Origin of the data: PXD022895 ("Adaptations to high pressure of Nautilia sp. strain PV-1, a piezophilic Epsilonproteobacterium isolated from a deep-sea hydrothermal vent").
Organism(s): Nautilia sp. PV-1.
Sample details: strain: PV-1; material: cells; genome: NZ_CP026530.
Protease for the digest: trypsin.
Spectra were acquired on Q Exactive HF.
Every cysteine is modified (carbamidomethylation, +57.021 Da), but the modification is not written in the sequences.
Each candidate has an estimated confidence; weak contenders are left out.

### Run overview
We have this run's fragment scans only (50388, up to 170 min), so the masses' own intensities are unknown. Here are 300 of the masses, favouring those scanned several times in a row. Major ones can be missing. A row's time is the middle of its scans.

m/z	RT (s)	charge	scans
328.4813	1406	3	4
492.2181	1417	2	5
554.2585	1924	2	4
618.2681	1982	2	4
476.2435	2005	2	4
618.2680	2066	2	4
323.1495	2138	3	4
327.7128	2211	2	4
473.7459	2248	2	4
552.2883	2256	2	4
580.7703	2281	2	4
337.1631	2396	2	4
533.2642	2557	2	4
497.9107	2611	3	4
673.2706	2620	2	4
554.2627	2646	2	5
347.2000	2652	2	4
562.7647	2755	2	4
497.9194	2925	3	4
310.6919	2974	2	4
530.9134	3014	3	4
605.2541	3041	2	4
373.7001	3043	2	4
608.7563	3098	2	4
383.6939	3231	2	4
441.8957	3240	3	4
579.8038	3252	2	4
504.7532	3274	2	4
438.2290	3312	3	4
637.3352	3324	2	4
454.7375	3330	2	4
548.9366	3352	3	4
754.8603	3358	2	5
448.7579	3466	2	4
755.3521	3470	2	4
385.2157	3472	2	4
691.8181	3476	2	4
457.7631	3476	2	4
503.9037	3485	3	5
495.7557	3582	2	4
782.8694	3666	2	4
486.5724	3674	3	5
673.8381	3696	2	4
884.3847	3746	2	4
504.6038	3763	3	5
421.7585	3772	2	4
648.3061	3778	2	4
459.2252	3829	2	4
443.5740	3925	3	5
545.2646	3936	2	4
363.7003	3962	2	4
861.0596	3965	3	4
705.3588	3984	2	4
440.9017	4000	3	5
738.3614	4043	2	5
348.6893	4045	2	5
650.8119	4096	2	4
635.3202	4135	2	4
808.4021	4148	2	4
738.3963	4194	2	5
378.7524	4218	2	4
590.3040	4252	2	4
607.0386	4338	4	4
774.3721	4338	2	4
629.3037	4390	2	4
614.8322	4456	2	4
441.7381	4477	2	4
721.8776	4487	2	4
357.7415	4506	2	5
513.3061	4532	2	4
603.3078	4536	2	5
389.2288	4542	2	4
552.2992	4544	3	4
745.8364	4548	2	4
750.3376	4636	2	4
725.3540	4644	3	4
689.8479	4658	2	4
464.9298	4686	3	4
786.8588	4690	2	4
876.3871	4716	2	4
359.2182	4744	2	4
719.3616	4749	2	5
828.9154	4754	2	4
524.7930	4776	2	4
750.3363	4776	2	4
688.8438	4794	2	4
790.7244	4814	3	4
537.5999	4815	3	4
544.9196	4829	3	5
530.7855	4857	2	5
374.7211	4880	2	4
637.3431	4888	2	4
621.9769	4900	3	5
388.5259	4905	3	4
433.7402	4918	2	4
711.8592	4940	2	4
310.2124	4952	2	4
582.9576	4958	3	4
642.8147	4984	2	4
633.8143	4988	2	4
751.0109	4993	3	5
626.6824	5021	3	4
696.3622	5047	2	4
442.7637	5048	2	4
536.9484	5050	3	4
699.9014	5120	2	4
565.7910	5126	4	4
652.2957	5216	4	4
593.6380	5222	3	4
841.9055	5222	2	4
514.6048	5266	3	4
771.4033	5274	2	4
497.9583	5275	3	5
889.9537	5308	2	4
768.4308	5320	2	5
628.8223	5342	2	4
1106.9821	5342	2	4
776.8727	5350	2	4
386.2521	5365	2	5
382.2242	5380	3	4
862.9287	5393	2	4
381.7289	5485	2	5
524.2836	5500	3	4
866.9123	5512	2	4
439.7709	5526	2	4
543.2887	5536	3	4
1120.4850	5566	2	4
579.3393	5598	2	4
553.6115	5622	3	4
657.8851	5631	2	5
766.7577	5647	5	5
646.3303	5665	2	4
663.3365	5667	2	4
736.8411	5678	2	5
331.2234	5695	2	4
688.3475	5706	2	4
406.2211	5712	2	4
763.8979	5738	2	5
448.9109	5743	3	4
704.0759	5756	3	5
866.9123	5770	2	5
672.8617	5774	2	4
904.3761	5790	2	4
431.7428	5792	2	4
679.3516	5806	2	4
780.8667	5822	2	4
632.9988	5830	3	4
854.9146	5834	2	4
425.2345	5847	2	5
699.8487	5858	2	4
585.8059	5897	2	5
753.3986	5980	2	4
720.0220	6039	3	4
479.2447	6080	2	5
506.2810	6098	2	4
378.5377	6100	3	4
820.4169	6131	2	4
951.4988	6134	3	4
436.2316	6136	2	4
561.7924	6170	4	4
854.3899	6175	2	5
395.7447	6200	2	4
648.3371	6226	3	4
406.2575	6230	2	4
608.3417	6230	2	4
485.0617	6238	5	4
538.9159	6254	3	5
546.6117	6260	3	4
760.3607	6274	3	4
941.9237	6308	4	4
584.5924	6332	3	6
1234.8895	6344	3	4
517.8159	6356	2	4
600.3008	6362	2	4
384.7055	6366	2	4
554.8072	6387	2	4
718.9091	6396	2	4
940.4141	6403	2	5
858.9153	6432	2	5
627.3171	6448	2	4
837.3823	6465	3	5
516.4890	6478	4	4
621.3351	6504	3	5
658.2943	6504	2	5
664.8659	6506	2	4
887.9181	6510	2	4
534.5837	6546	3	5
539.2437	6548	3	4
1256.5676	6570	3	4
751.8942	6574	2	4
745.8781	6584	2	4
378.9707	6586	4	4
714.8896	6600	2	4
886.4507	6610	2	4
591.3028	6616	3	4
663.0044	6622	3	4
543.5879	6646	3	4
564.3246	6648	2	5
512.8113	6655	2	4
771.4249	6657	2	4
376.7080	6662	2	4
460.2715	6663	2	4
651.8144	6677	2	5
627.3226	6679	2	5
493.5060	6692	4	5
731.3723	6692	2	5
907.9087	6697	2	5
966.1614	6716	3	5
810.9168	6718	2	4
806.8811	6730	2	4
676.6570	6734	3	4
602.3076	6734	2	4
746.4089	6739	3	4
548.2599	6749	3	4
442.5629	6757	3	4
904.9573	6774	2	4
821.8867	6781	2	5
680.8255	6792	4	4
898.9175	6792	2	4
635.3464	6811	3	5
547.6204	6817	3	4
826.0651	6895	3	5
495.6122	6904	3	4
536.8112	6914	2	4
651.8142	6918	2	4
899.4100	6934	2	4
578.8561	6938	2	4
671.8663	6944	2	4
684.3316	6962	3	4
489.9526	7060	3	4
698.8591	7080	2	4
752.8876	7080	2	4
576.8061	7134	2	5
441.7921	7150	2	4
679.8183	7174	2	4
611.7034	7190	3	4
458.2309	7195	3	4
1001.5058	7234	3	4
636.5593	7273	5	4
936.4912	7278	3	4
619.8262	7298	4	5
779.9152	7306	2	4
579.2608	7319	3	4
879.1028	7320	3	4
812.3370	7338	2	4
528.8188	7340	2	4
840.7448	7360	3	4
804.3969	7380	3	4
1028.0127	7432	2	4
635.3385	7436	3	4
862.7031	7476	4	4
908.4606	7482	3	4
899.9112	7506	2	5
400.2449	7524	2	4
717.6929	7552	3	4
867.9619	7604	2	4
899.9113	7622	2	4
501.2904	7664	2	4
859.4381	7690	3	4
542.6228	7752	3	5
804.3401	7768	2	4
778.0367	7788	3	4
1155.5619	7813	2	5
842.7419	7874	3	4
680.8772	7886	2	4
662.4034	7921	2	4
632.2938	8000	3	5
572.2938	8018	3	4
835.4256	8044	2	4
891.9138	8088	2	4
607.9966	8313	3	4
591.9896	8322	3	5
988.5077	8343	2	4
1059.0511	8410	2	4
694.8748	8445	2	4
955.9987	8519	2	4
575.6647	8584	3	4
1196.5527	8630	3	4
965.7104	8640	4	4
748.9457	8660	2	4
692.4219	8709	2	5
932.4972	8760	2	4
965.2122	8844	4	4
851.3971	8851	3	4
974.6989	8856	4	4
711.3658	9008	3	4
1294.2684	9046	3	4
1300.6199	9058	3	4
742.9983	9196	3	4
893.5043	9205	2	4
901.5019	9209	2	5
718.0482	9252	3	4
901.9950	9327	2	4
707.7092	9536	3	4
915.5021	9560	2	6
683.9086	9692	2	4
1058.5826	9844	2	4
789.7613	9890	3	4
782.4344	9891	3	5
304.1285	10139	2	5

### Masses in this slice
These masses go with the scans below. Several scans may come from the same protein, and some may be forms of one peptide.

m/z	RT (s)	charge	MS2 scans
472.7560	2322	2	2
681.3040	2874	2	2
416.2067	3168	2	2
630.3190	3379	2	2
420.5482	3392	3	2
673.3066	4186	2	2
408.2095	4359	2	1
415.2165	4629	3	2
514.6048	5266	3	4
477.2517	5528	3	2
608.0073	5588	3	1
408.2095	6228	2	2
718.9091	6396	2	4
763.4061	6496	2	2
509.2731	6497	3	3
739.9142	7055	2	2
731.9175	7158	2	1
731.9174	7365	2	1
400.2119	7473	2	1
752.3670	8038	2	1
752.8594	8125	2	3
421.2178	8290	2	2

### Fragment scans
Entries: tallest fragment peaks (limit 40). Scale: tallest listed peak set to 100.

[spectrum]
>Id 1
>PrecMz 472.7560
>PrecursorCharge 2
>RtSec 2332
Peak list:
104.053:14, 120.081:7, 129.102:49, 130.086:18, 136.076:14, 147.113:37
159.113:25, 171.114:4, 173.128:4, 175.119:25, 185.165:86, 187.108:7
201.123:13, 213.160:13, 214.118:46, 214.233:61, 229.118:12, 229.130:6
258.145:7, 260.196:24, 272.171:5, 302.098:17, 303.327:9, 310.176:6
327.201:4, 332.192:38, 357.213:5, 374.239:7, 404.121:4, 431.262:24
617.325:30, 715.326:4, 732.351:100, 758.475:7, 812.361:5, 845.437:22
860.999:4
Match: VLDGEVGQK, 99%
Source protein: C4-dicarboxylate-binding periplasmic protein (NAMH_1492, B9L694, Nautilia profundicola)
Peak annotations:
129.102: y1-H2O
130.086: y1-NH3
147.113: y1
185.165: a2
201.123: internal LD-CO
213.160: b2
229.118: internal LD
258.145: y2-NH3
302.098: internal DGE
310.176: b3-H2O
332.192: y3
431.262: y4
617.325: y6
715.326: y7-NH3
732.351: y7
845.437: y8

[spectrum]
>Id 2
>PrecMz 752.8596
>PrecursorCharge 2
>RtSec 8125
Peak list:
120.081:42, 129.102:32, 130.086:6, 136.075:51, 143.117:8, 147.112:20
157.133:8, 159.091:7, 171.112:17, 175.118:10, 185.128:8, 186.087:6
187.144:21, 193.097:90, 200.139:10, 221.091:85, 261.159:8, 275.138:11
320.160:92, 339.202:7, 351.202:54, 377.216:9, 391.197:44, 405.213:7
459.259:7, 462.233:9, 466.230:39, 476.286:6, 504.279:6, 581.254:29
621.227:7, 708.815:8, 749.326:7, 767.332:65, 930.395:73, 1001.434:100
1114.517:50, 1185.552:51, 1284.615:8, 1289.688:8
Match: GYVALAYWDN[+0.9840]GFK, 99%
Source protein: C4-dicarboxylate-binding periplasmic protein (NAMH_1492, B9L694, Nautilia profundicola)
Peak annotations:
120.081: imm. F
129.102: y1-H2O
130.086: y1-NH3
136.075: imm. Y
143.117: internal VA-CO
147.112: y1
157.133: internal AL-CO
159.091: imm. W
171.112: internal VA
185.128: internal AL
193.097: a2
221.091: b2
320.160: b3
351.202: y3
391.197: b4
466.230: y4
476.286: a5
504.279: b5
581.254: y5
749.326: y6-H2O
767.332: y6
930.395: y7
1001.434: y8
1114.517: y9
1185.552: y10
1284.615: y11

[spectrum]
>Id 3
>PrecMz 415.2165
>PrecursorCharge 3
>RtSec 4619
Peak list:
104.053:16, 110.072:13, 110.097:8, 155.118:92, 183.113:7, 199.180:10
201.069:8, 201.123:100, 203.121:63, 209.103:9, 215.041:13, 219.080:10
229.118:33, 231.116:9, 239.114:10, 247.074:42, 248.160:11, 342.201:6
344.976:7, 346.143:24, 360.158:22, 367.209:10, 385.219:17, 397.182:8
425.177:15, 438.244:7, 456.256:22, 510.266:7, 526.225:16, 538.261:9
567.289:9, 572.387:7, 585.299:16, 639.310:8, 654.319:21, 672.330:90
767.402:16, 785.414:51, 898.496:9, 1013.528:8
Match: VMDLLSEAHTK, 99%
Source protein: Hydroxylamine reductase (hcp, B9LA15, Nautilia profundicola)
Peak annotations:
104.053: imm. M
110.072: imm. H
183.113: internal LS-H2O
201.123: internal LS
203.121: a2
209.103: internal AH
219.080: internal MD-CO
229.118: internal DL
231.116: b2
239.114: internal HT
247.074: internal MD
248.160: y2
342.201: internal DLL
346.143: b3
360.158: internal MDL
367.209: y3-H2O
385.219: y3
425.177: internal SEAH
438.244: y4-H2O
456.256: y4
567.289: y5-H2O
585.299: y5
654.319: y6-H2O
672.330: y6
767.402: y7-H2O
785.414: y7
898.496: y8
1013.528: y9

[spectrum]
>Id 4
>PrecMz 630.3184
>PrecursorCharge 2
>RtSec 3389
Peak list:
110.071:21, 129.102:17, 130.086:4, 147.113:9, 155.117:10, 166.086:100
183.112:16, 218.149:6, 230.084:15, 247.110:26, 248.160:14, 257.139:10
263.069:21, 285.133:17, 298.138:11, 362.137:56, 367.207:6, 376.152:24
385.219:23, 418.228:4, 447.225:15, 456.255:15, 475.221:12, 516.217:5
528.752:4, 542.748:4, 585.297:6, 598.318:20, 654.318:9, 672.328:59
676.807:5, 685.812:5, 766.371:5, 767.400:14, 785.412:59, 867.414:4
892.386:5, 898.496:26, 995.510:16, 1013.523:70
Compared with scan 3, the neutral mass is about 15.99 Da heavier. Recurring here: scan 3's y2, y3, y4, y5, y6, y7, y8 and y9. Moved by the same mass: scan 3's b2 to 247.110, b3 to 362.137.
Match: VM[+15.9949]DLLSEAHTK, 99%
Source protein: Hydroxylamine reductase (hcp, B9LA15, Nautilia profundicola)
Peak annotations:
110.071: imm. H
129.102: y1-H2O
130.086: y1-NH3
147.113: y1
183.112: b2-CH4SO
247.110: b2
248.160: y2
263.069: internal M[+15.9949]D
298.138: b3-CH4SO
362.137: b3
367.207: y3-H2O
376.152: internal M[+15.9949]DL
385.219: y3
447.225: a4
456.255: y4
475.221: b4
585.297: y5
598.318: precursor-CH4SO++
654.318: y6-H2O
672.328: y6
767.400: y7-H2O
785.412: y7
898.496: y8
995.510: y9-H2O
1013.523: y9

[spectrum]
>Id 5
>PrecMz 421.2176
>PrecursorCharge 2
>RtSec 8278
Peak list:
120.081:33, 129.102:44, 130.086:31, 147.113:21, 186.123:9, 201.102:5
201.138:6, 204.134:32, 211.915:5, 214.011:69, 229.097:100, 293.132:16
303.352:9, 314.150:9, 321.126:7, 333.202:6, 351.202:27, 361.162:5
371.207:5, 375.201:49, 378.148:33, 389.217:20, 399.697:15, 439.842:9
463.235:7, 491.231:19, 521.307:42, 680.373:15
Match: [+42.0106]-MFGLFGK, 99%
Source protein: Hydroxylamine reductase (hcp, B9LA15, Nautilia profundicola)
Peak annotations:
120.081: imm. F
129.102: y1-H2O
130.086: y1-NH3
147.113: y1
186.123: y2-H2O
204.134: y2
293.132: a2
321.126: b2
351.202: y3
375.201: internal GLFG
378.148: b3
463.235: a4
491.231: b4
521.307: y5

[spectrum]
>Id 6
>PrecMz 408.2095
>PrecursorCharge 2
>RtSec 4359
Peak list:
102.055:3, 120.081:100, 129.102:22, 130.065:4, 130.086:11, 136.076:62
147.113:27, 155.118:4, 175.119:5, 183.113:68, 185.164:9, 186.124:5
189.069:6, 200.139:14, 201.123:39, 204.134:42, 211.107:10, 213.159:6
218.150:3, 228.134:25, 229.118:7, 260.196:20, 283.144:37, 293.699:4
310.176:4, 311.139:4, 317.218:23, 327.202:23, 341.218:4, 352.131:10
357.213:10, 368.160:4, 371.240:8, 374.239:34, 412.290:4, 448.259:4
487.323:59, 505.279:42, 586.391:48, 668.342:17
Match: FYGMIGK, 99%
Source protein: C4-dicarboxylate-binding periplasmic protein (NAMH_1492, B9L694, Nautilia profundicola)
Peak annotations:
120.081: imm. F
129.102: y1-H2O
130.086: y1-NH3
136.076: imm. Y
147.113: y1
186.124: y2-H2O
189.069: internal GM
204.134: y2
283.144: a2
311.139: b2
317.218: y3
352.131: internal YGM
368.160: b3
448.259: y4
505.279: y5
668.342: y6

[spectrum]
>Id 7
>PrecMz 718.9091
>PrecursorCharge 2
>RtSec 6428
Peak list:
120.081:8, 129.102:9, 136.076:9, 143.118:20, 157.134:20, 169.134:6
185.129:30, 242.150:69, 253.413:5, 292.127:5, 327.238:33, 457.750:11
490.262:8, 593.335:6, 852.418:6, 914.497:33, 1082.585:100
Match: ALGIPAPVEVTQNK, 90%
Source protein: Hydroxylamine reductase (hcp, B9LA15, Nautilia profundicola)
Peak annotations:
129.102: y1-H2O
157.134: a2
185.129: b2
242.150: b3
457.750: y8++
490.262: y4
914.497: y8
1082.585: y10

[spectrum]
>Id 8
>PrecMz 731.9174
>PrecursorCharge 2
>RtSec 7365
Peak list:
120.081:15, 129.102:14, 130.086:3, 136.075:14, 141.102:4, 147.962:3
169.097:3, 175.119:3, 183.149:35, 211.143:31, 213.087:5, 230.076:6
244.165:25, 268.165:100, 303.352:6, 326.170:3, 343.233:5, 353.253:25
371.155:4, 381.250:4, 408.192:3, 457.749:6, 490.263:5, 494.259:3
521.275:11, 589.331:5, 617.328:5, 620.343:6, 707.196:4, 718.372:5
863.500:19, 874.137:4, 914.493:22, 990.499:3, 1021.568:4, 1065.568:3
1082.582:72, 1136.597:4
Compared with scan 7, this peptide measures about 26.02 Da heavier. Shared peaks include scan 7's y4, y8, y8++ and y10. Moved by the same mass: that scan's b2 to 211.143, b3 to 268.165.
Match: [+26.0157]-ALGIPAPVEVTQNK, 85%
Source protein: Hydroxylamine reductase (hcp, B9LA15, Nautilia profundicola)
Peak annotations:
129.102: y1-H2O
130.086: y1-NH3
141.102: internal PA-CO
169.097: internal PA
183.149: a2
211.143: b2
268.165: b3
326.170: internal PVE
353.253: a4
381.250: b4
457.749: y8++
490.263: y4
494.259: internal PAPVE
589.331: y5
718.372: y6
914.493: y8
1082.582: y10

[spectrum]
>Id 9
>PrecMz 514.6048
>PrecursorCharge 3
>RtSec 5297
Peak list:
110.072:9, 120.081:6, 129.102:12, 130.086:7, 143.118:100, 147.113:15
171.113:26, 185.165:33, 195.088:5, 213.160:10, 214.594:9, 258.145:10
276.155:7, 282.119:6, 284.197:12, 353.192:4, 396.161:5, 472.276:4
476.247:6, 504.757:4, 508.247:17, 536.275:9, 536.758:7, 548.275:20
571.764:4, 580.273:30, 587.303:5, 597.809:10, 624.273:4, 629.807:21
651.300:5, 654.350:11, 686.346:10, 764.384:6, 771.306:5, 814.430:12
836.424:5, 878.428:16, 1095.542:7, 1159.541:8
Match: GILVSGHNLDM[+15.9949]LEK, 99%
Source protein: Hydroxylamine reductase (hcp, B9LA15, Nautilia profundicola)
Peak annotations:
110.072: imm. H
129.102: y1-H2O
130.086: y1-NH3
143.118: a2
147.113: y1
171.113: b2
185.165: internal LV-CO
195.088: internal GH
213.160: internal LV
258.145: y2-H2O
276.155: y2
282.119: internal SGH
284.197: b3
396.161: internal SGHN
472.276: y4-CH4SO
476.247: y8-CH4SO++
504.757: y9-CH4SO++
508.247: y8++
536.275: y4
536.758: y9++
548.275: y10-CH4SO++
571.764: y10-NH3++
580.273: y10++
587.303: y5-CH4SO
597.809: y11-CH4SO++
629.807: y11++
651.300: y5
654.350: y12-CH4SO++
686.346: y12++
764.384: y6
814.430: y7-CH4SO
878.428: y7
1095.542: y10-CH4SO
1159.541: y10

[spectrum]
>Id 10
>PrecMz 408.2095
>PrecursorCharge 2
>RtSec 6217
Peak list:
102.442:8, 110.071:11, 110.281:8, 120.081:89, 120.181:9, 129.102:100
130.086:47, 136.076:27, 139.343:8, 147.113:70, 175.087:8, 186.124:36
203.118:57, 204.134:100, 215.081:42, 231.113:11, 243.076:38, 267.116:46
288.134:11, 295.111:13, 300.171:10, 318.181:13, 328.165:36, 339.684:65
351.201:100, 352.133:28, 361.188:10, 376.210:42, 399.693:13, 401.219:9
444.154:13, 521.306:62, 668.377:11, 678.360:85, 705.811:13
Compared with scan 5, the neutral mass is about 26.02 Da lighter. The peaks in common include that scan's y1, y2, y3 and y5. Moved by the same mass: scan 5's b2 to 295.111, b3 to 352.133.
Match: M[+15.9949]FGLFGK, 99%
Source protein: Hydroxylamine reductase (hcp, B9LA15, Nautilia profundicola)
Peak annotations:
120.081: imm. F
129.102: y1-H2O
130.086: y1-NH3
147.113: y1
186.124: y2-H2O
204.134: y2
231.113: b2-CH4SO
267.116: a2
288.134: b3-CH4SO
295.111: b2
318.181: internal FGL
351.201: y3
352.133: b3
376.210: precursor-CH4SO++
399.693: precursor-NH3++
401.219: b4-CH4SO
521.306: y5
668.377: y6

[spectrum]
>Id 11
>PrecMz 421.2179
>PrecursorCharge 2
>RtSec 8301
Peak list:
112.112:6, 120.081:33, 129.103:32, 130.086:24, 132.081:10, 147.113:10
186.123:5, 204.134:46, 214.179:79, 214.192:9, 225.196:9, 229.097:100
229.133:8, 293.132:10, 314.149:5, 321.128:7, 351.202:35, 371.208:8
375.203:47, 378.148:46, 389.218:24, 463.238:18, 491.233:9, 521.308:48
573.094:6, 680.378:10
The same precursor as scan 5 and at about the same time. The peaks in common include scan 5's b2, b3, b4, y1, y2, y3 and y5.
Match: [+42.0106]-MFGLFGK, 99%
Source protein: Hydroxylamine reductase (hcp, B9LA15, Nautilia profundicola)
Peak annotations:
120.081: imm. F
129.103: y1-H2O
130.086: y1-NH3
147.113: y1
186.123: y2-H2O
204.134: y2
293.132: a2
321.128: b2
351.202: y3
375.203: internal GLFG
378.148: b3
463.238: a4
491.233: b4
521.308: y5

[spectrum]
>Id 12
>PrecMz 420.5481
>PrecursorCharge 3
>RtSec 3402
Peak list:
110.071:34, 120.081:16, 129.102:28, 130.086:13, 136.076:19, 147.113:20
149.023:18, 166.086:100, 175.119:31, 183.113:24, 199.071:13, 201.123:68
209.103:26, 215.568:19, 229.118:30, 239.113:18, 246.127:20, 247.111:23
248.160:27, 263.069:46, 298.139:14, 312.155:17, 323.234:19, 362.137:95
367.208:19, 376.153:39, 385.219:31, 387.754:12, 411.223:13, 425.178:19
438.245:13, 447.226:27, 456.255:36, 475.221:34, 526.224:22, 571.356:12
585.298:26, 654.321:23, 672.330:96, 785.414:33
The same neutral mass as scan 4, at another charge and at about the same time. The peaks in common include scan 4's b4, y1, y2, y3, y4, y5, y6 and y7.
Match: VM[+15.9949]DLLSEAHTK, 99%
Source protein: Hydroxylamine reductase (hcp, B9LA15, Nautilia profundicola)
Peak annotations:
110.071: imm. H
129.102: y1-H2O
130.086: y1-NH3
147.113: y1
183.113: b2-CH4SO
201.123: internal LS
209.103: internal AH
229.118: internal DL
239.113: internal HT
247.111: b2
248.160: y2
263.069: internal M[+15.9949]D
298.139: b3-CH4SO
362.137: b3
367.208: y3-H2O
376.153: internal M[+15.9949]DL
385.219: y3
411.223: b4-CH4SO
425.178: internal SEAH
438.245: y4-H2O
447.226: a4
456.255: y4
475.221: b4
585.298: y5
654.321: y6-H2O
672.330: y6
785.414: y7

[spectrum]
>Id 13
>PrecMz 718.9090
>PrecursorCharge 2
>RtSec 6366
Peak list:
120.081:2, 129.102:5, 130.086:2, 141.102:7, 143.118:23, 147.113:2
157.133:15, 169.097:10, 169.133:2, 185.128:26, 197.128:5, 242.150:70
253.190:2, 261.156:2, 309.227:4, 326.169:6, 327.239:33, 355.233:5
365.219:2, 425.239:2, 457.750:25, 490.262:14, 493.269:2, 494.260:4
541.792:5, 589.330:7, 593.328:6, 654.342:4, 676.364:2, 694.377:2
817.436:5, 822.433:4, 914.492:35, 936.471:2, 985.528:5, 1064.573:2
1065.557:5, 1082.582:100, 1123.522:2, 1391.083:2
Same precursor as scan 7. The peaks in common include scan 7's b2, b3, y4, y8, y8++ and y10.
Match: ALGIPAPVEVTQNK, 99%
Source protein: Hydroxylamine reductase (hcp, B9LA15, Nautilia profundicola)
Peak annotations:
129.102: y1-H2O
130.086: y1-NH3
141.102: internal PA-CO
147.113: y1
157.133: a2
169.097: internal PA
169.133: internal PV-CO
185.128: b2
197.128: internal PV
242.150: b3
261.156: y2
326.169: internal PVE
327.239: a4
355.233: b4
365.219: internal PAPV
425.239: internal PVEV
457.750: y8++
490.262: y4
493.269: y9++
494.260: internal PAPVE
541.792: y10++
589.330: y5
593.328: internal PAPVEV
654.342: internal PVEVTQ
817.436: y7
914.492: y8
985.528: y9
1064.573: y10-H2O
1065.557: y10-NH3
1082.582: y10

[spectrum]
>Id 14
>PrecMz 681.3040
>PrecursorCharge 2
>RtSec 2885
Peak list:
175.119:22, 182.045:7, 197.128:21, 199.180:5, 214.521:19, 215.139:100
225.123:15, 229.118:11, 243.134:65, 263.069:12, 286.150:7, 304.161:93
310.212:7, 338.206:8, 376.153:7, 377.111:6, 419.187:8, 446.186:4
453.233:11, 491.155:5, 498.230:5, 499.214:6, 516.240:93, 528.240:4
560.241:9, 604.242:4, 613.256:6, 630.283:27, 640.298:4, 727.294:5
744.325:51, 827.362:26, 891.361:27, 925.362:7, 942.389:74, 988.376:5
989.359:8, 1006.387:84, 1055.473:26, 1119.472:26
Match: ELIDM[+15.9949]NNPDER, 99%
Source protein: Hydroxylamine reductase (hcp, B9LA15, Nautilia profundicola)
Peak annotations:
175.119: y1
215.139: a2
225.123: b2-H2O
229.118: internal ID
243.134: b2
263.069: internal DM[+15.9949]
286.150: y2-H2O
304.161: y2
338.206: b3-H2O
376.153: internal IDM[+15.9949]
377.111: internal DM[+15.9949]N
419.187: y3
446.186: y7++
453.233: b4-H2O
491.155: internal DM[+15.9949]NN
498.230: y4-H2O
499.214: y4-NH3
516.240: y4
528.240: y9-CH4SO++
560.241: y9++
613.256: y5-NH3
630.283: y5
727.294: y6-NH3
744.325: y6
827.362: y7-CH4SO
891.361: y7
942.389: y8-CH4SO
988.376: y8-H2O
989.359: y8-NH3
1006.387: y8
1055.473: y9-CH4SO
1119.472: y9

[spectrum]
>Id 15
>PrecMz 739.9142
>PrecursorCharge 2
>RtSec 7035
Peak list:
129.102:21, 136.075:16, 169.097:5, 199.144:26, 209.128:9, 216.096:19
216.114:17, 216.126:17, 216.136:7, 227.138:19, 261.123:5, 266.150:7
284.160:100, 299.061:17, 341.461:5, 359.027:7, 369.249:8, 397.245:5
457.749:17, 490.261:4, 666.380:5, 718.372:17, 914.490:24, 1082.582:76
Match: [+42.0106]-ALGIPAPVEVTQNK, 35%
Source protein: Hydroxylamine reductase (hcp, B9LA15, Nautilia profundicola), if the peptide is right
Peak annotations:
129.102: y1-H2O
169.097: internal PA
199.144: a2
209.128: b2-H2O
227.138: b2
266.150: b3-H2O
284.160: b3
369.249: a4
397.245: b4
457.749: y8++
490.261: y4
718.372: y6
914.490: y8
1082.582: y10

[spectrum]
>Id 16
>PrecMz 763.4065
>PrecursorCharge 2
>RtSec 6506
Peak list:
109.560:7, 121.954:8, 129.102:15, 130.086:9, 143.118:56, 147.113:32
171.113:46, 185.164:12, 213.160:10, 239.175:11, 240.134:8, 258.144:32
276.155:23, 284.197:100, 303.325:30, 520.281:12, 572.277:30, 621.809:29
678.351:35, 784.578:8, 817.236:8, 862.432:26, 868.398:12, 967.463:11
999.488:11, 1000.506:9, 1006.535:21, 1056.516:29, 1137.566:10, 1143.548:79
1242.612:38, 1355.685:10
Against scan 9, this peptide measures about 15.99 Da lighter. The peaks in common include that scan's b2, b3, y1 and y2. Moved by the same mass, divided by the ion's charge: scan 9's y4 to 520.281, y7 to 862.432, y10 to 1143.548, y10++ to 572.277, y11++ to 621.809.
Match: GILVSGHNLDMLEK, 99%
Source protein: Hydroxylamine reductase (hcp, B9LA15, Nautilia profundicola)
Peak annotations:
129.102: y1-H2O
130.086: y1-NH3
143.118: a2
147.113: y1
171.113: b2
185.164: internal LV-CO
213.160: internal LV
258.144: y2-H2O
276.155: y2
284.197: b3
520.281: y4
572.277: y10++
621.809: y11++
678.351: y12++
862.432: y7
999.488: y8
1006.535: b10
1056.516: y9
1137.566: b11
1143.548: y10
1242.612: y11
1355.685: y12

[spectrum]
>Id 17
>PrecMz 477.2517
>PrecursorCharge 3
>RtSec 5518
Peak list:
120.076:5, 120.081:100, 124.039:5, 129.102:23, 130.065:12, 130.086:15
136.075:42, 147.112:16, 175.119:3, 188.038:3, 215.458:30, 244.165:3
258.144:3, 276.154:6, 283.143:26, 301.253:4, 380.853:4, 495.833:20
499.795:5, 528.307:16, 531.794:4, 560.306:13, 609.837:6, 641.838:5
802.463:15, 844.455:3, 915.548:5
Match: FYGM[+15.9949]IGKDLIEK, 99%
Source protein: C4-dicarboxylate-binding periplasmic protein (NAMH_1492, B9L694, Nautilia profundicola)
Peak annotations:
120.081: imm. F
129.102: y1-H2O
130.086: y1-NH3
136.075: imm. Y
147.112: y1
258.144: y2-H2O
276.154: y2
283.143: a2
499.795: y9-CH4SO++
528.307: y10-CH4SO++
531.794: y9++
560.306: y10++
609.837: y11-CH4SO++
641.838: y11++
802.463: y7
915.548: y8

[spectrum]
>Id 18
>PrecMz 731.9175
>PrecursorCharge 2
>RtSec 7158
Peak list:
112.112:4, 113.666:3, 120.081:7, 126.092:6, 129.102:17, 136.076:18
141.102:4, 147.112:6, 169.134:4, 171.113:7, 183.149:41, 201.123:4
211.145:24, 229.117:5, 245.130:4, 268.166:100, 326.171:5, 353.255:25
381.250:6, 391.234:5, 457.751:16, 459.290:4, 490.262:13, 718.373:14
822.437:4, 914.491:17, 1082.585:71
Same precursor as scan 8, but 3 min earlier. Shared peaks include scan 8's b2, b3, b4, y4, y6, y8, y8++ and y10.
Match: [+26.0157]-ALGIPAPVEVTQNK, 85%
Source protein: Hydroxylamine reductase (hcp, B9LA15, Nautilia profundicola)
Peak annotations:
129.102: y1-H2O
147.112: y1
171.113: internal LG
183.149: a2
201.123: internal VT
211.145: b2
229.117: internal VE
268.166: b3
326.171: internal PVE
353.255: a4
381.250: b4
457.751: y8++
490.262: y4
718.373: y6
914.491: y8
1082.585: y10

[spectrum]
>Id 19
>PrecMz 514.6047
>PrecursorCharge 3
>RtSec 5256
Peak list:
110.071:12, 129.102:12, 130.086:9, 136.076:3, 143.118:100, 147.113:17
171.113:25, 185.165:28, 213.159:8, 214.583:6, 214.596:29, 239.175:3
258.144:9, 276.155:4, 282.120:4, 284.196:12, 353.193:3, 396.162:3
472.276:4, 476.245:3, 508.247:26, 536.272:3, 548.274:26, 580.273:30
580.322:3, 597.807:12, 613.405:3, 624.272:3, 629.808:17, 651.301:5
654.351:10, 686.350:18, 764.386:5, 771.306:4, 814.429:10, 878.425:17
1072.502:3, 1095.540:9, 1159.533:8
Same precursor as scan 9. Shared peaks include scan 9's y5, y6, y7, y8++, y10, y10++, y11++ and y12++.
Match: GILVSGHNLDM[+15.9949]LEK, 99%
Source protein: Hydroxylamine reductase (hcp, B9LA15, Nautilia profundicola)
Peak annotations:
110.071: imm. H
129.102: y1-H2O
130.086: y1-NH3
143.118: a2
147.113: y1
171.113: b2
185.165: internal LV-CO
213.159: internal LV
258.144: y2-H2O
276.155: y2
282.120: internal SGH
284.196: b3
396.162: internal SGHN
472.276: y4-CH4SO
476.245: y8-CH4SO++
508.247: y8++
536.272: y4
548.274: y10-CH4SO++
580.273: y10++
597.807: y11-CH4SO++
629.808: y11++
651.301: y5
654.351: y12-CH4SO++
686.350: y12++
764.386: y6
814.429: y7-CH4SO
878.425: y7
1072.502: y9
1095.540: y10-CH4SO
1159.533: y10

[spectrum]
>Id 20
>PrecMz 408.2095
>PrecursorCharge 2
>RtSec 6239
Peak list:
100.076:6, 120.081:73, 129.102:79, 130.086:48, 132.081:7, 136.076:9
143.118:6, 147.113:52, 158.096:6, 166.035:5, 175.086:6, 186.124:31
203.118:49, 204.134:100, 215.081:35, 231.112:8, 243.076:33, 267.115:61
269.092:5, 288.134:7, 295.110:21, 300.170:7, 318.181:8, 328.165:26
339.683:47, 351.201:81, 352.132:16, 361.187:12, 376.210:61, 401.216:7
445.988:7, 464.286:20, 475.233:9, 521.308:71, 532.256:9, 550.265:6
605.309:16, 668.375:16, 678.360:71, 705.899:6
Same precursor as scan 10 and at about the same time. Shared peaks include that scan's b2, b3, y1, y2, y3, y5 and y6.
Match: M[+15.9949]FGLFGK, 99%
Source protein: Hydroxylamine reductase (hcp, B9LA15, Nautilia profundicola)
Peak annotations:
120.081: imm. F
129.102: y1-H2O
130.086: y1-NH3
147.113: y1
186.124: y2-H2O
204.134: y2
231.112: b2-CH4SO
267.115: a2
288.134: b3-CH4SO
295.110: b2
318.181: internal FGL
351.201: y3
352.132: b3
376.210: precursor-CH4SO++
401.216: b4-CH4SO
464.286: y4
521.308: y5
605.309: b6-CH4SO
668.375: y6

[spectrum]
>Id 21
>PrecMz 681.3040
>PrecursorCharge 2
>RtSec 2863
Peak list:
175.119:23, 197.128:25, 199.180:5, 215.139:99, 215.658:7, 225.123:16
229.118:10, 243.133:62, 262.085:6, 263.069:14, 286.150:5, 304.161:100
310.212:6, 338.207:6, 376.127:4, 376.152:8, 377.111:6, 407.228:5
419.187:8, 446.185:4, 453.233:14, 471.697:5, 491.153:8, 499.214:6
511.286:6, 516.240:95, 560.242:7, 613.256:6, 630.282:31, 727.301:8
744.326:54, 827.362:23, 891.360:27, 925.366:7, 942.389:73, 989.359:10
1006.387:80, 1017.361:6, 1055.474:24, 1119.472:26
The same precursor as scan 14 and at about the same time. Shared peaks include scan 14's y4, y5, y6, y7, y7++, y8, y9 and y9++.
Match: ELIDM[+15.9949]NNPDER, 99%
Source protein: Hydroxylamine reductase (hcp, B9LA15, Nautilia profundicola)
Peak annotations:
175.119: y1
215.139: a2
225.123: b2-H2O
229.118: internal ID
243.133: b2
262.085: internal M[+15.9949]N
263.069: internal DM[+15.9949]
286.150: y2-H2O
304.161: y2
338.207: b3-H2O
376.127: internal M[+15.9949]NN
376.152: internal IDM[+15.9949]
377.111: internal DM[+15.9949]N
419.187: y3
446.185: y7++
453.233: b4-H2O
491.153: internal DM[+15.9949]NN
499.214: y4-NH3
516.240: y4
560.242: y9++
613.256: y5-NH3
630.282: y5
727.301: y6-NH3
744.326: y6
827.362: y7-CH4SO
891.360: y7
942.389: y8-CH4SO
989.359: y8-NH3
1006.387: y8
1055.474: y9-CH4SO
1119.472: y9

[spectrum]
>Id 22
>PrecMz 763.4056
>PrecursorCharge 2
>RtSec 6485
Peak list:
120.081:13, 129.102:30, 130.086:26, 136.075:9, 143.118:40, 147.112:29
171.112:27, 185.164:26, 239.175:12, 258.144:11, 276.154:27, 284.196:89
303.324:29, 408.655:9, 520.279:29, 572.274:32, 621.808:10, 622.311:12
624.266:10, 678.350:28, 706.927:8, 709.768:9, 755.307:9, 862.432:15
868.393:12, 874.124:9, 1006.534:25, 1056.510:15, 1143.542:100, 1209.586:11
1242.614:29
The same precursor as scan 16 and at about the same time. Shared peaks include scan 16's y4, y7, y9, y10, y10++, y11, y11++ and y12++.
Match: GILVSGHNLDMLEK, 99%
Source protein: Hydroxylamine reductase (hcp, B9LA15, Nautilia profundicola)
Peak annotations:
129.102: y1-H2O
130.086: y1-NH3
143.118: a2
147.112: y1
171.112: b2
258.144: y2-H2O
276.154: y2
284.196: b3
520.279: y4
572.274: y10++
621.808: y11++
622.311: y11++ 13C
678.350: y12++
862.432: y7
1006.534: b10
1056.510: y9
1143.542: y10
1242.614: y11

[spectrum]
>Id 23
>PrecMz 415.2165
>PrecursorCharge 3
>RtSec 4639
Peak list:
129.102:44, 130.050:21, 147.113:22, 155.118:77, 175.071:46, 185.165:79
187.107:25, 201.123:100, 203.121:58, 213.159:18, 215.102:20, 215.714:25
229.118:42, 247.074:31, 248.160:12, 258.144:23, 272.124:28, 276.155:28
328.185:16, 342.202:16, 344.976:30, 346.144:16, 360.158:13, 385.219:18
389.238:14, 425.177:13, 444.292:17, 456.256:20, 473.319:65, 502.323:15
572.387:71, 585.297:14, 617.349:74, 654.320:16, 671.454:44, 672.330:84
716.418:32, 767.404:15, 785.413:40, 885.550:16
The same precursor as scan 3 and at about the same time. Shared peaks include scan 3's b3, y2, y3, y4, y5, y6 and y7.
Match: VMDLLSEAHTK, 99%
Source protein: Hydroxylamine reductase (hcp, B9LA15, Nautilia profundicola)
Peak annotations:
129.102: y1-H2O
147.113: y1
203.121: a2
248.160: y2
342.202: internal DLL
346.144: b3
360.158: internal MDL
385.219: y3
425.177: internal SEAH
456.256: y4
585.297: y5
654.320: y6-H2O
672.330: y6
767.404: y7-H2O
785.413: y7

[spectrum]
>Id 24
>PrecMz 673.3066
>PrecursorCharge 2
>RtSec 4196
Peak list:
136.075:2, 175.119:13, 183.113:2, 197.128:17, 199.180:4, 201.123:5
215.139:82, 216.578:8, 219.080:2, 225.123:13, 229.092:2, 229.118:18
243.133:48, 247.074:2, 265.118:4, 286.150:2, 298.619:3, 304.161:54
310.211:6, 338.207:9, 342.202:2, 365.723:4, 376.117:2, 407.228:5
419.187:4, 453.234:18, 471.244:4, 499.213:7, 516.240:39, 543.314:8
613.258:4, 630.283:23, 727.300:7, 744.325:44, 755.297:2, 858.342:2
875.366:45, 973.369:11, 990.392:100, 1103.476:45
Compared with scan 14, the neutral mass is about 15.99 Da lighter. The peaks in common include that scan's b2, y1, y2, y3, y4, y5 and y6. Moved by the same mass: scan 14's y7 to 875.366, y8 to 990.392, y9 to 1103.476.
Match: ELIDMNNPDER, 99%
Source protein: Hydroxylamine reductase (hcp, B9LA15, Nautilia profundicola)
Peak annotations:
175.119: y1
201.123: internal ID-CO
215.139: a2
219.080: internal DM-CO
225.123: b2-H2O
229.092: internal NN
229.118: internal ID
243.133: b2
247.074: internal DM
286.150: y2-H2O
304.161: y2
338.207: b3-H2O
342.202: internal LID
419.187: y3
453.234: b4-H2O
471.244: b4
499.213: y4-NH3
516.240: y4
613.258: y5-NH3
630.283: y5
727.300: y6-NH3
744.325: y6
858.342: y7-NH3
875.366: y7
973.369: y8-NH3
990.392: y8
1103.476: y9

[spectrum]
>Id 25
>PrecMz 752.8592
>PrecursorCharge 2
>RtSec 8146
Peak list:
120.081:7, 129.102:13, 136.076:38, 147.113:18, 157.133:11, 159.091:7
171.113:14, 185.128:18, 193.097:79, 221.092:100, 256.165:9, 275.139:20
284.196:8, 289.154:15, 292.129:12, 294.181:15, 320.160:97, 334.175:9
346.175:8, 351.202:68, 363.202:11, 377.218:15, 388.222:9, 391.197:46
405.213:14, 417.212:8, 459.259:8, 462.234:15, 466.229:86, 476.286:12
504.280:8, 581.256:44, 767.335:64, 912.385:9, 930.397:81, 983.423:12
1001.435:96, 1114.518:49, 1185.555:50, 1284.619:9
The same precursor as scan 2 and at about the same time. Recurring here: scan 2's y4, y5, y6, y7, y8, y9, y10 and y11.
Match: GYVALAYWDN[+0.9840]GFK, 99%
Source protein: C4-dicarboxylate-binding periplasmic protein (NAMH_1492, B9L694, Nautilia profundicola)
Peak annotations:
120.081: imm. F
129.102: y1-H2O
136.076: imm. Y
147.113: y1
157.133: internal AL-CO
159.091: imm. W
171.113: internal VA
185.128: internal AL
193.097: a2
221.092: b2
256.165: internal ALA
284.196: internal VAL
294.181: y2
320.160: b3
334.175: y3-NH3
351.202: y3
363.202: a4
391.197: b4
466.229: y4
476.286: a5
504.280: b5
581.256: y5
767.335: y6
912.385: y7-H2O
930.397: y7
983.423: y8-H2O
1001.435: y8
1114.518: y9
1185.555: y10
1284.619: y11

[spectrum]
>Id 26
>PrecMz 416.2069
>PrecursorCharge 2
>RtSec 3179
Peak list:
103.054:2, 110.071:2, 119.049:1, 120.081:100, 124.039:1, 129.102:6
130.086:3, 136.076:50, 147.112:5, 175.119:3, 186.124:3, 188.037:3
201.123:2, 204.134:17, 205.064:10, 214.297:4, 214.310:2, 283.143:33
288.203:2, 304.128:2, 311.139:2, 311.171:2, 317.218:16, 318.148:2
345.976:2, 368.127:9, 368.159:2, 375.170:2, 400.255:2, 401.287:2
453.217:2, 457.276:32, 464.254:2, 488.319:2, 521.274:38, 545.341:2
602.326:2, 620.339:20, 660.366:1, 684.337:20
Compared with scan 6, the neutral mass is about 15.99 Da heavier. Recurring here: that scan's b2, b3, y1, y2 and y3. Shifted by that mass: that scan's y4 to 464.254, y5 to 521.274, y6 to 684.337.
Match: FYGM[+15.9949]IGK, 99%
Source protein: C4-dicarboxylate-binding periplasmic protein (NAMH_1492, B9L694, Nautilia profundicola)
Peak annotations:
120.081: imm. F
129.102: y1-H2O
130.086: y1-NH3
136.076: imm. Y
147.112: y1
186.124: y2-H2O
204.134: y2
205.064: internal GM[+15.9949]
283.143: a2
311.139: b2
317.218: y3
318.148: internal GM[+15.9949]I
368.127: internal YGM[+15.9949]
368.159: b3
375.170: internal GM[+15.9949]IG
400.255: y4-CH4SO
457.276: y5-CH4SO
464.254: y4
521.274: y5
620.339: y6-CH4SO
684.337: y6

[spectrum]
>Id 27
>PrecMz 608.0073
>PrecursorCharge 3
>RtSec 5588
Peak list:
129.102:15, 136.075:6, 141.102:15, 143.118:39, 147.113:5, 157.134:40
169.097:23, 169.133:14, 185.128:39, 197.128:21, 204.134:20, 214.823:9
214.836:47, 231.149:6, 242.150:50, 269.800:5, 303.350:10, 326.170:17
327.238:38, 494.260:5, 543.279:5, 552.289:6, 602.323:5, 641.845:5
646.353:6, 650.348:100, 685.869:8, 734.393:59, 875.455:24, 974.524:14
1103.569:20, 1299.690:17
Compared with scan 7, this peptide measures about 385.20 Da heavier. Recurring here: that scan's b2 and b3. Shifted by that mass, divided by the ion's charge: that scan's y4 to 875.455 (y8 here), y8 to 1299.690 (y12 here), y8++ to 650.348 (y12++ here).
Match: ALGIPAPVEVTQNKAEGK, 99%
Source protein: Hydroxylamine reductase (hcp, B9LA15, Nautilia profundicola)
Peak annotations:
129.102: y1-H2O
141.102: internal PA-CO
147.113: y1
157.134: a2
169.097: internal PA
169.133: internal PV-CO
185.128: b2
197.128: internal PV
204.134: y2
242.150: b3
326.170: internal PVE
494.260: internal PAPVE
543.279: y10-H2O++
552.289: y10++
646.353: y6
650.348: y12++
685.869: y13++
734.393: y14++
875.455: y8
974.524: y9
1103.569: y10
1299.690: y12

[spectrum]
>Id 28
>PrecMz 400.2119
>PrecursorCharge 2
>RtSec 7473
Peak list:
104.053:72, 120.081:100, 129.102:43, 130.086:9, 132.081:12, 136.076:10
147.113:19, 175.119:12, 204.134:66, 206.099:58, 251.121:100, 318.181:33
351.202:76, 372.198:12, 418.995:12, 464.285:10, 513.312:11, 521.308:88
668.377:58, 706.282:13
Relative to scan 10, the neutral mass is about 16.00 Da lighter. Shared peaks include scan 10's y1, y2, y3, y5 and y6.
Match: MFGLFGK, 99%
Source protein: Hydroxylamine reductase (hcp, B9LA15, Nautilia profundicola)
Peak annotations:
104.053: imm. M
120.081: imm. F
129.102: y1-H2O
130.086: y1-NH3
147.113: y1
204.134: y2
251.121: a2
318.181: internal FGL
351.202: y3
464.285: y4
521.308: y5
668.377: y6

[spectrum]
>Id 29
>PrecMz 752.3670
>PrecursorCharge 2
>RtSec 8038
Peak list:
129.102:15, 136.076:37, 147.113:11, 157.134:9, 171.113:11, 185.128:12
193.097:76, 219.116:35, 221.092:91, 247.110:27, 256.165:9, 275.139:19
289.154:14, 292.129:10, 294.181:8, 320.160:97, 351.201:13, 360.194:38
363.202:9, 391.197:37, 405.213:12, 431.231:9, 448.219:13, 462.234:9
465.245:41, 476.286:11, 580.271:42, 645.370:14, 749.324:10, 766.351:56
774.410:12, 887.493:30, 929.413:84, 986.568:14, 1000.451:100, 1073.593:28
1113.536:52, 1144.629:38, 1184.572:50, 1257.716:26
Against scan 25, this peptide measures about 0.98 Da lighter. Recurring here: scan 25's b2, b3, b4, y1, y2 and y3. Moved by the same mass: that scan's y4 to 465.245, y5 to 580.271, y6 to 766.351, y7 to 929.413, y8 to 1000.451.
Match: GYVALAYWDNGFK, 99%
Source protein: C4-dicarboxylate-binding periplasmic protein (NAMH_1492, B9L694, Nautilia profundicola)
Peak annotations:
129.102: y1-H2O
136.076: imm. Y
147.113: y1
157.134: internal AL-CO
171.113: internal VA
185.128: internal AL
193.097: a2
221.092: b2
256.165: internal ALA
294.181: y2
320.160: b3
351.201: y3
363.202: a4
391.197: b4
448.219: y4-NH3
465.245: y4
580.271: y5
749.324: y6-NH3
766.351: y6
929.413: y7
1000.451: y8
1113.536: y9
1184.572: y10

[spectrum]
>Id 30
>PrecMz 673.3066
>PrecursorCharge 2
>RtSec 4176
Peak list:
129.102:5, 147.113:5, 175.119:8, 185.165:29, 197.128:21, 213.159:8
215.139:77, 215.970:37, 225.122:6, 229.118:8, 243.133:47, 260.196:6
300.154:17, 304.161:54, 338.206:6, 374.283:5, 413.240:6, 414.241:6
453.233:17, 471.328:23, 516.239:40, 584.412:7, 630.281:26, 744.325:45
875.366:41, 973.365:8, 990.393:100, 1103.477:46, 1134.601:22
Same precursor as scan 24 and at about the same time. The peaks in common include that scan's y1, y2, y4, y5, y6, y7, y8 and y9.
Match: ELIDMNNPDER, 99%
Source protein: Hydroxylamine reductase (hcp, B9LA15, Nautilia profundicola)
Peak annotations:
175.119: y1
215.139: a2
225.122: b2-H2O
229.118: internal ID
243.133: b2
304.161: y2
338.206: b3-H2O
453.233: b4-H2O
516.239: y4
630.281: y5
744.325: y6
875.366: y7
973.365: y8-NH3
990.393: y8
1103.477: y9

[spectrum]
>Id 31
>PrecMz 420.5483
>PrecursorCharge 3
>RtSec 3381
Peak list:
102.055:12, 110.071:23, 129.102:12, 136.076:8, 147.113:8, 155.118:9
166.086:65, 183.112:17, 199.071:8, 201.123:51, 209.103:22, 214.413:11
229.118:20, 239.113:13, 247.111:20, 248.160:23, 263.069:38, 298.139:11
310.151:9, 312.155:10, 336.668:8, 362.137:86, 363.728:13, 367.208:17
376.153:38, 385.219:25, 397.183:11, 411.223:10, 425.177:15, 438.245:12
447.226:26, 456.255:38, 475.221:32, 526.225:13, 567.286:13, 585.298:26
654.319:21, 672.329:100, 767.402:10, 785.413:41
Same precursor as scan 12 and at about the same time. The peaks in common include that scan's b4, y1, y2, y3, y4, y5, y6 and y7.
Match: VM[+15.9949]DLLSEAHTK, 99%
Source protein: Hydroxylamine reductase (hcp, B9LA15, Nautilia profundicola)
Peak annotations:
102.055: imm. E
110.071: imm. H
129.102: y1-H2O
147.113: y1
183.112: b2-CH4SO
201.123: internal LS
209.103: internal AH
229.118: internal DL
239.113: internal HT
247.111: b2
248.160: y2
263.069: internal M[+15.9949]D
298.139: b3-CH4SO
310.151: internal AHT
336.668: y6++
362.137: b3
367.208: y3-H2O
376.153: internal M[+15.9949]DL
385.219: y3
411.223: b4-CH4SO
425.177: internal SEAH
438.245: y4-H2O
447.226: a4
456.255: y4
475.221: b4
567.286: y5-H2O
585.298: y5
654.319: y6-H2O
672.329: y6
767.402: y7-H2O
785.413: y7

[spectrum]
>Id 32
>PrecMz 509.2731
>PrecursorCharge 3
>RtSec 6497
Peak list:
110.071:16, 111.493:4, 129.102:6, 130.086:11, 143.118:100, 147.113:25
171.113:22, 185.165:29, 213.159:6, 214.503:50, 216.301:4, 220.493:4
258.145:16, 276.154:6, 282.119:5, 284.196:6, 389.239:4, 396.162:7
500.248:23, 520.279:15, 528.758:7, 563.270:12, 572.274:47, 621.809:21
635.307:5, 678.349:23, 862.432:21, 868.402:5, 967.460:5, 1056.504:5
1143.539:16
The same neutral mass as scan 22, at another charge and at about the same time. Shared peaks include that scan's y2, y4, y7, y9, y10, y10++, y11++ and y12++.
Match: GILVSGHNLDMLEK, 99%
Source protein: Hydroxylamine reductase (hcp, B9LA15, Nautilia profundicola)
Peak annotations:
110.071: imm. H
129.102: y1-H2O
130.086: y1-NH3
143.118: a2
147.113: y1
171.113: b2
185.165: internal LV-CO
213.159: internal LV
258.145: y2-H2O
276.154: y2
282.119: internal SGH
284.196: b3
389.239: y3
396.162: internal SGHN
500.248: y8++
520.279: y4
528.758: y9++
563.270: y10-H2O++
572.274: y10++
621.809: y11++
635.307: y5
678.349: y12++
862.432: y7
1056.504: y9
1143.539: y10

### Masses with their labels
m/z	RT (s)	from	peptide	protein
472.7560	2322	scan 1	VLDGEVGQK	C4-dicarboxylate-binding periplasmic protein (B9L694)
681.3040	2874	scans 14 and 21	ELIDM[+15.9949]NNPDER	hcp
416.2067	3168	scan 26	FYGM[+15.9949]IGK	C4-dicarboxylate-binding periplasmic protein (B9L694)
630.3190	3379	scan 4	VM[+15.9949]DLLSEAHTK	hcp
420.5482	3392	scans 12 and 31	VM[+15.9949]DLLSEAHTK	hcp
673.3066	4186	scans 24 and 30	ELIDMNNPDER	hcp
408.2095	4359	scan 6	FYGMIGK	C4-dicarboxylate-binding periplasmic protein (B9L694)
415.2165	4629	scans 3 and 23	VMDLLSEAHTK	hcp
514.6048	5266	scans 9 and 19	GILVSGHNLDM[+15.9949]LEK	hcp
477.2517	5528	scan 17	FYGM[+15.9949]IGKDLIEK	C4-dicarboxylate-binding periplasmic protein (B9L694)
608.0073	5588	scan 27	ALGIPAPVEVTQNKAEGK	hcp
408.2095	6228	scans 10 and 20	M[+15.9949]FGLFGK	hcp
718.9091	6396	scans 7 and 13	ALGIPAPVEVTQNK	hcp
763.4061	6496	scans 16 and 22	GILVSGHNLDMLEK	hcp
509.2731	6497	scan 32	GILVSGHNLDMLEK	hcp
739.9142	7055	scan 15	[+42.0106]-ALGIPAPVEVTQNK (only a guess)	hcp, if the peptide is right
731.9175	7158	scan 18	[+26.0157]-ALGIPAPVEVTQNK	hcp
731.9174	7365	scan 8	[+26.0157]-ALGIPAPVEVTQNK	hcp
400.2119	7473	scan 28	MFGLFGK	hcp
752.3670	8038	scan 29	GYVALAYWDNGFK	C4-dicarboxylate-binding periplasmic protein (B9L694)
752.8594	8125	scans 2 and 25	GYVALAYWDN[+0.9840]GFK	C4-dicarboxylate-binding periplasmic protein (B9L694)
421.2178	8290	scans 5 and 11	[+42.0106]-MFGLFGK	hcp

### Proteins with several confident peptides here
- Scans 1, 2, 6, 17, 25, 26 and 29: 4 peptides of C4-dicarboxylate-binding periplasmic protein (NAMH_1492, B9L694, Nautilia profundicola). These scans cover residues 115-123, 132-144 and 312-323 of its 329 residues.
- Scans 3, 4, 5, 7, 8, 9, 10, 11, 12, 13, 14, 16, 18, 19, 20, 21, 22, 23, 24, 27, 28, 30, 31 and 32: 6 peptides of Hydroxylamine reductase (hcp, B9LA15, Nautilia profundicola). These scans cover residues 1-7, 72-82 and 124-166 of its 473 residues. Scan 15 may belong here too.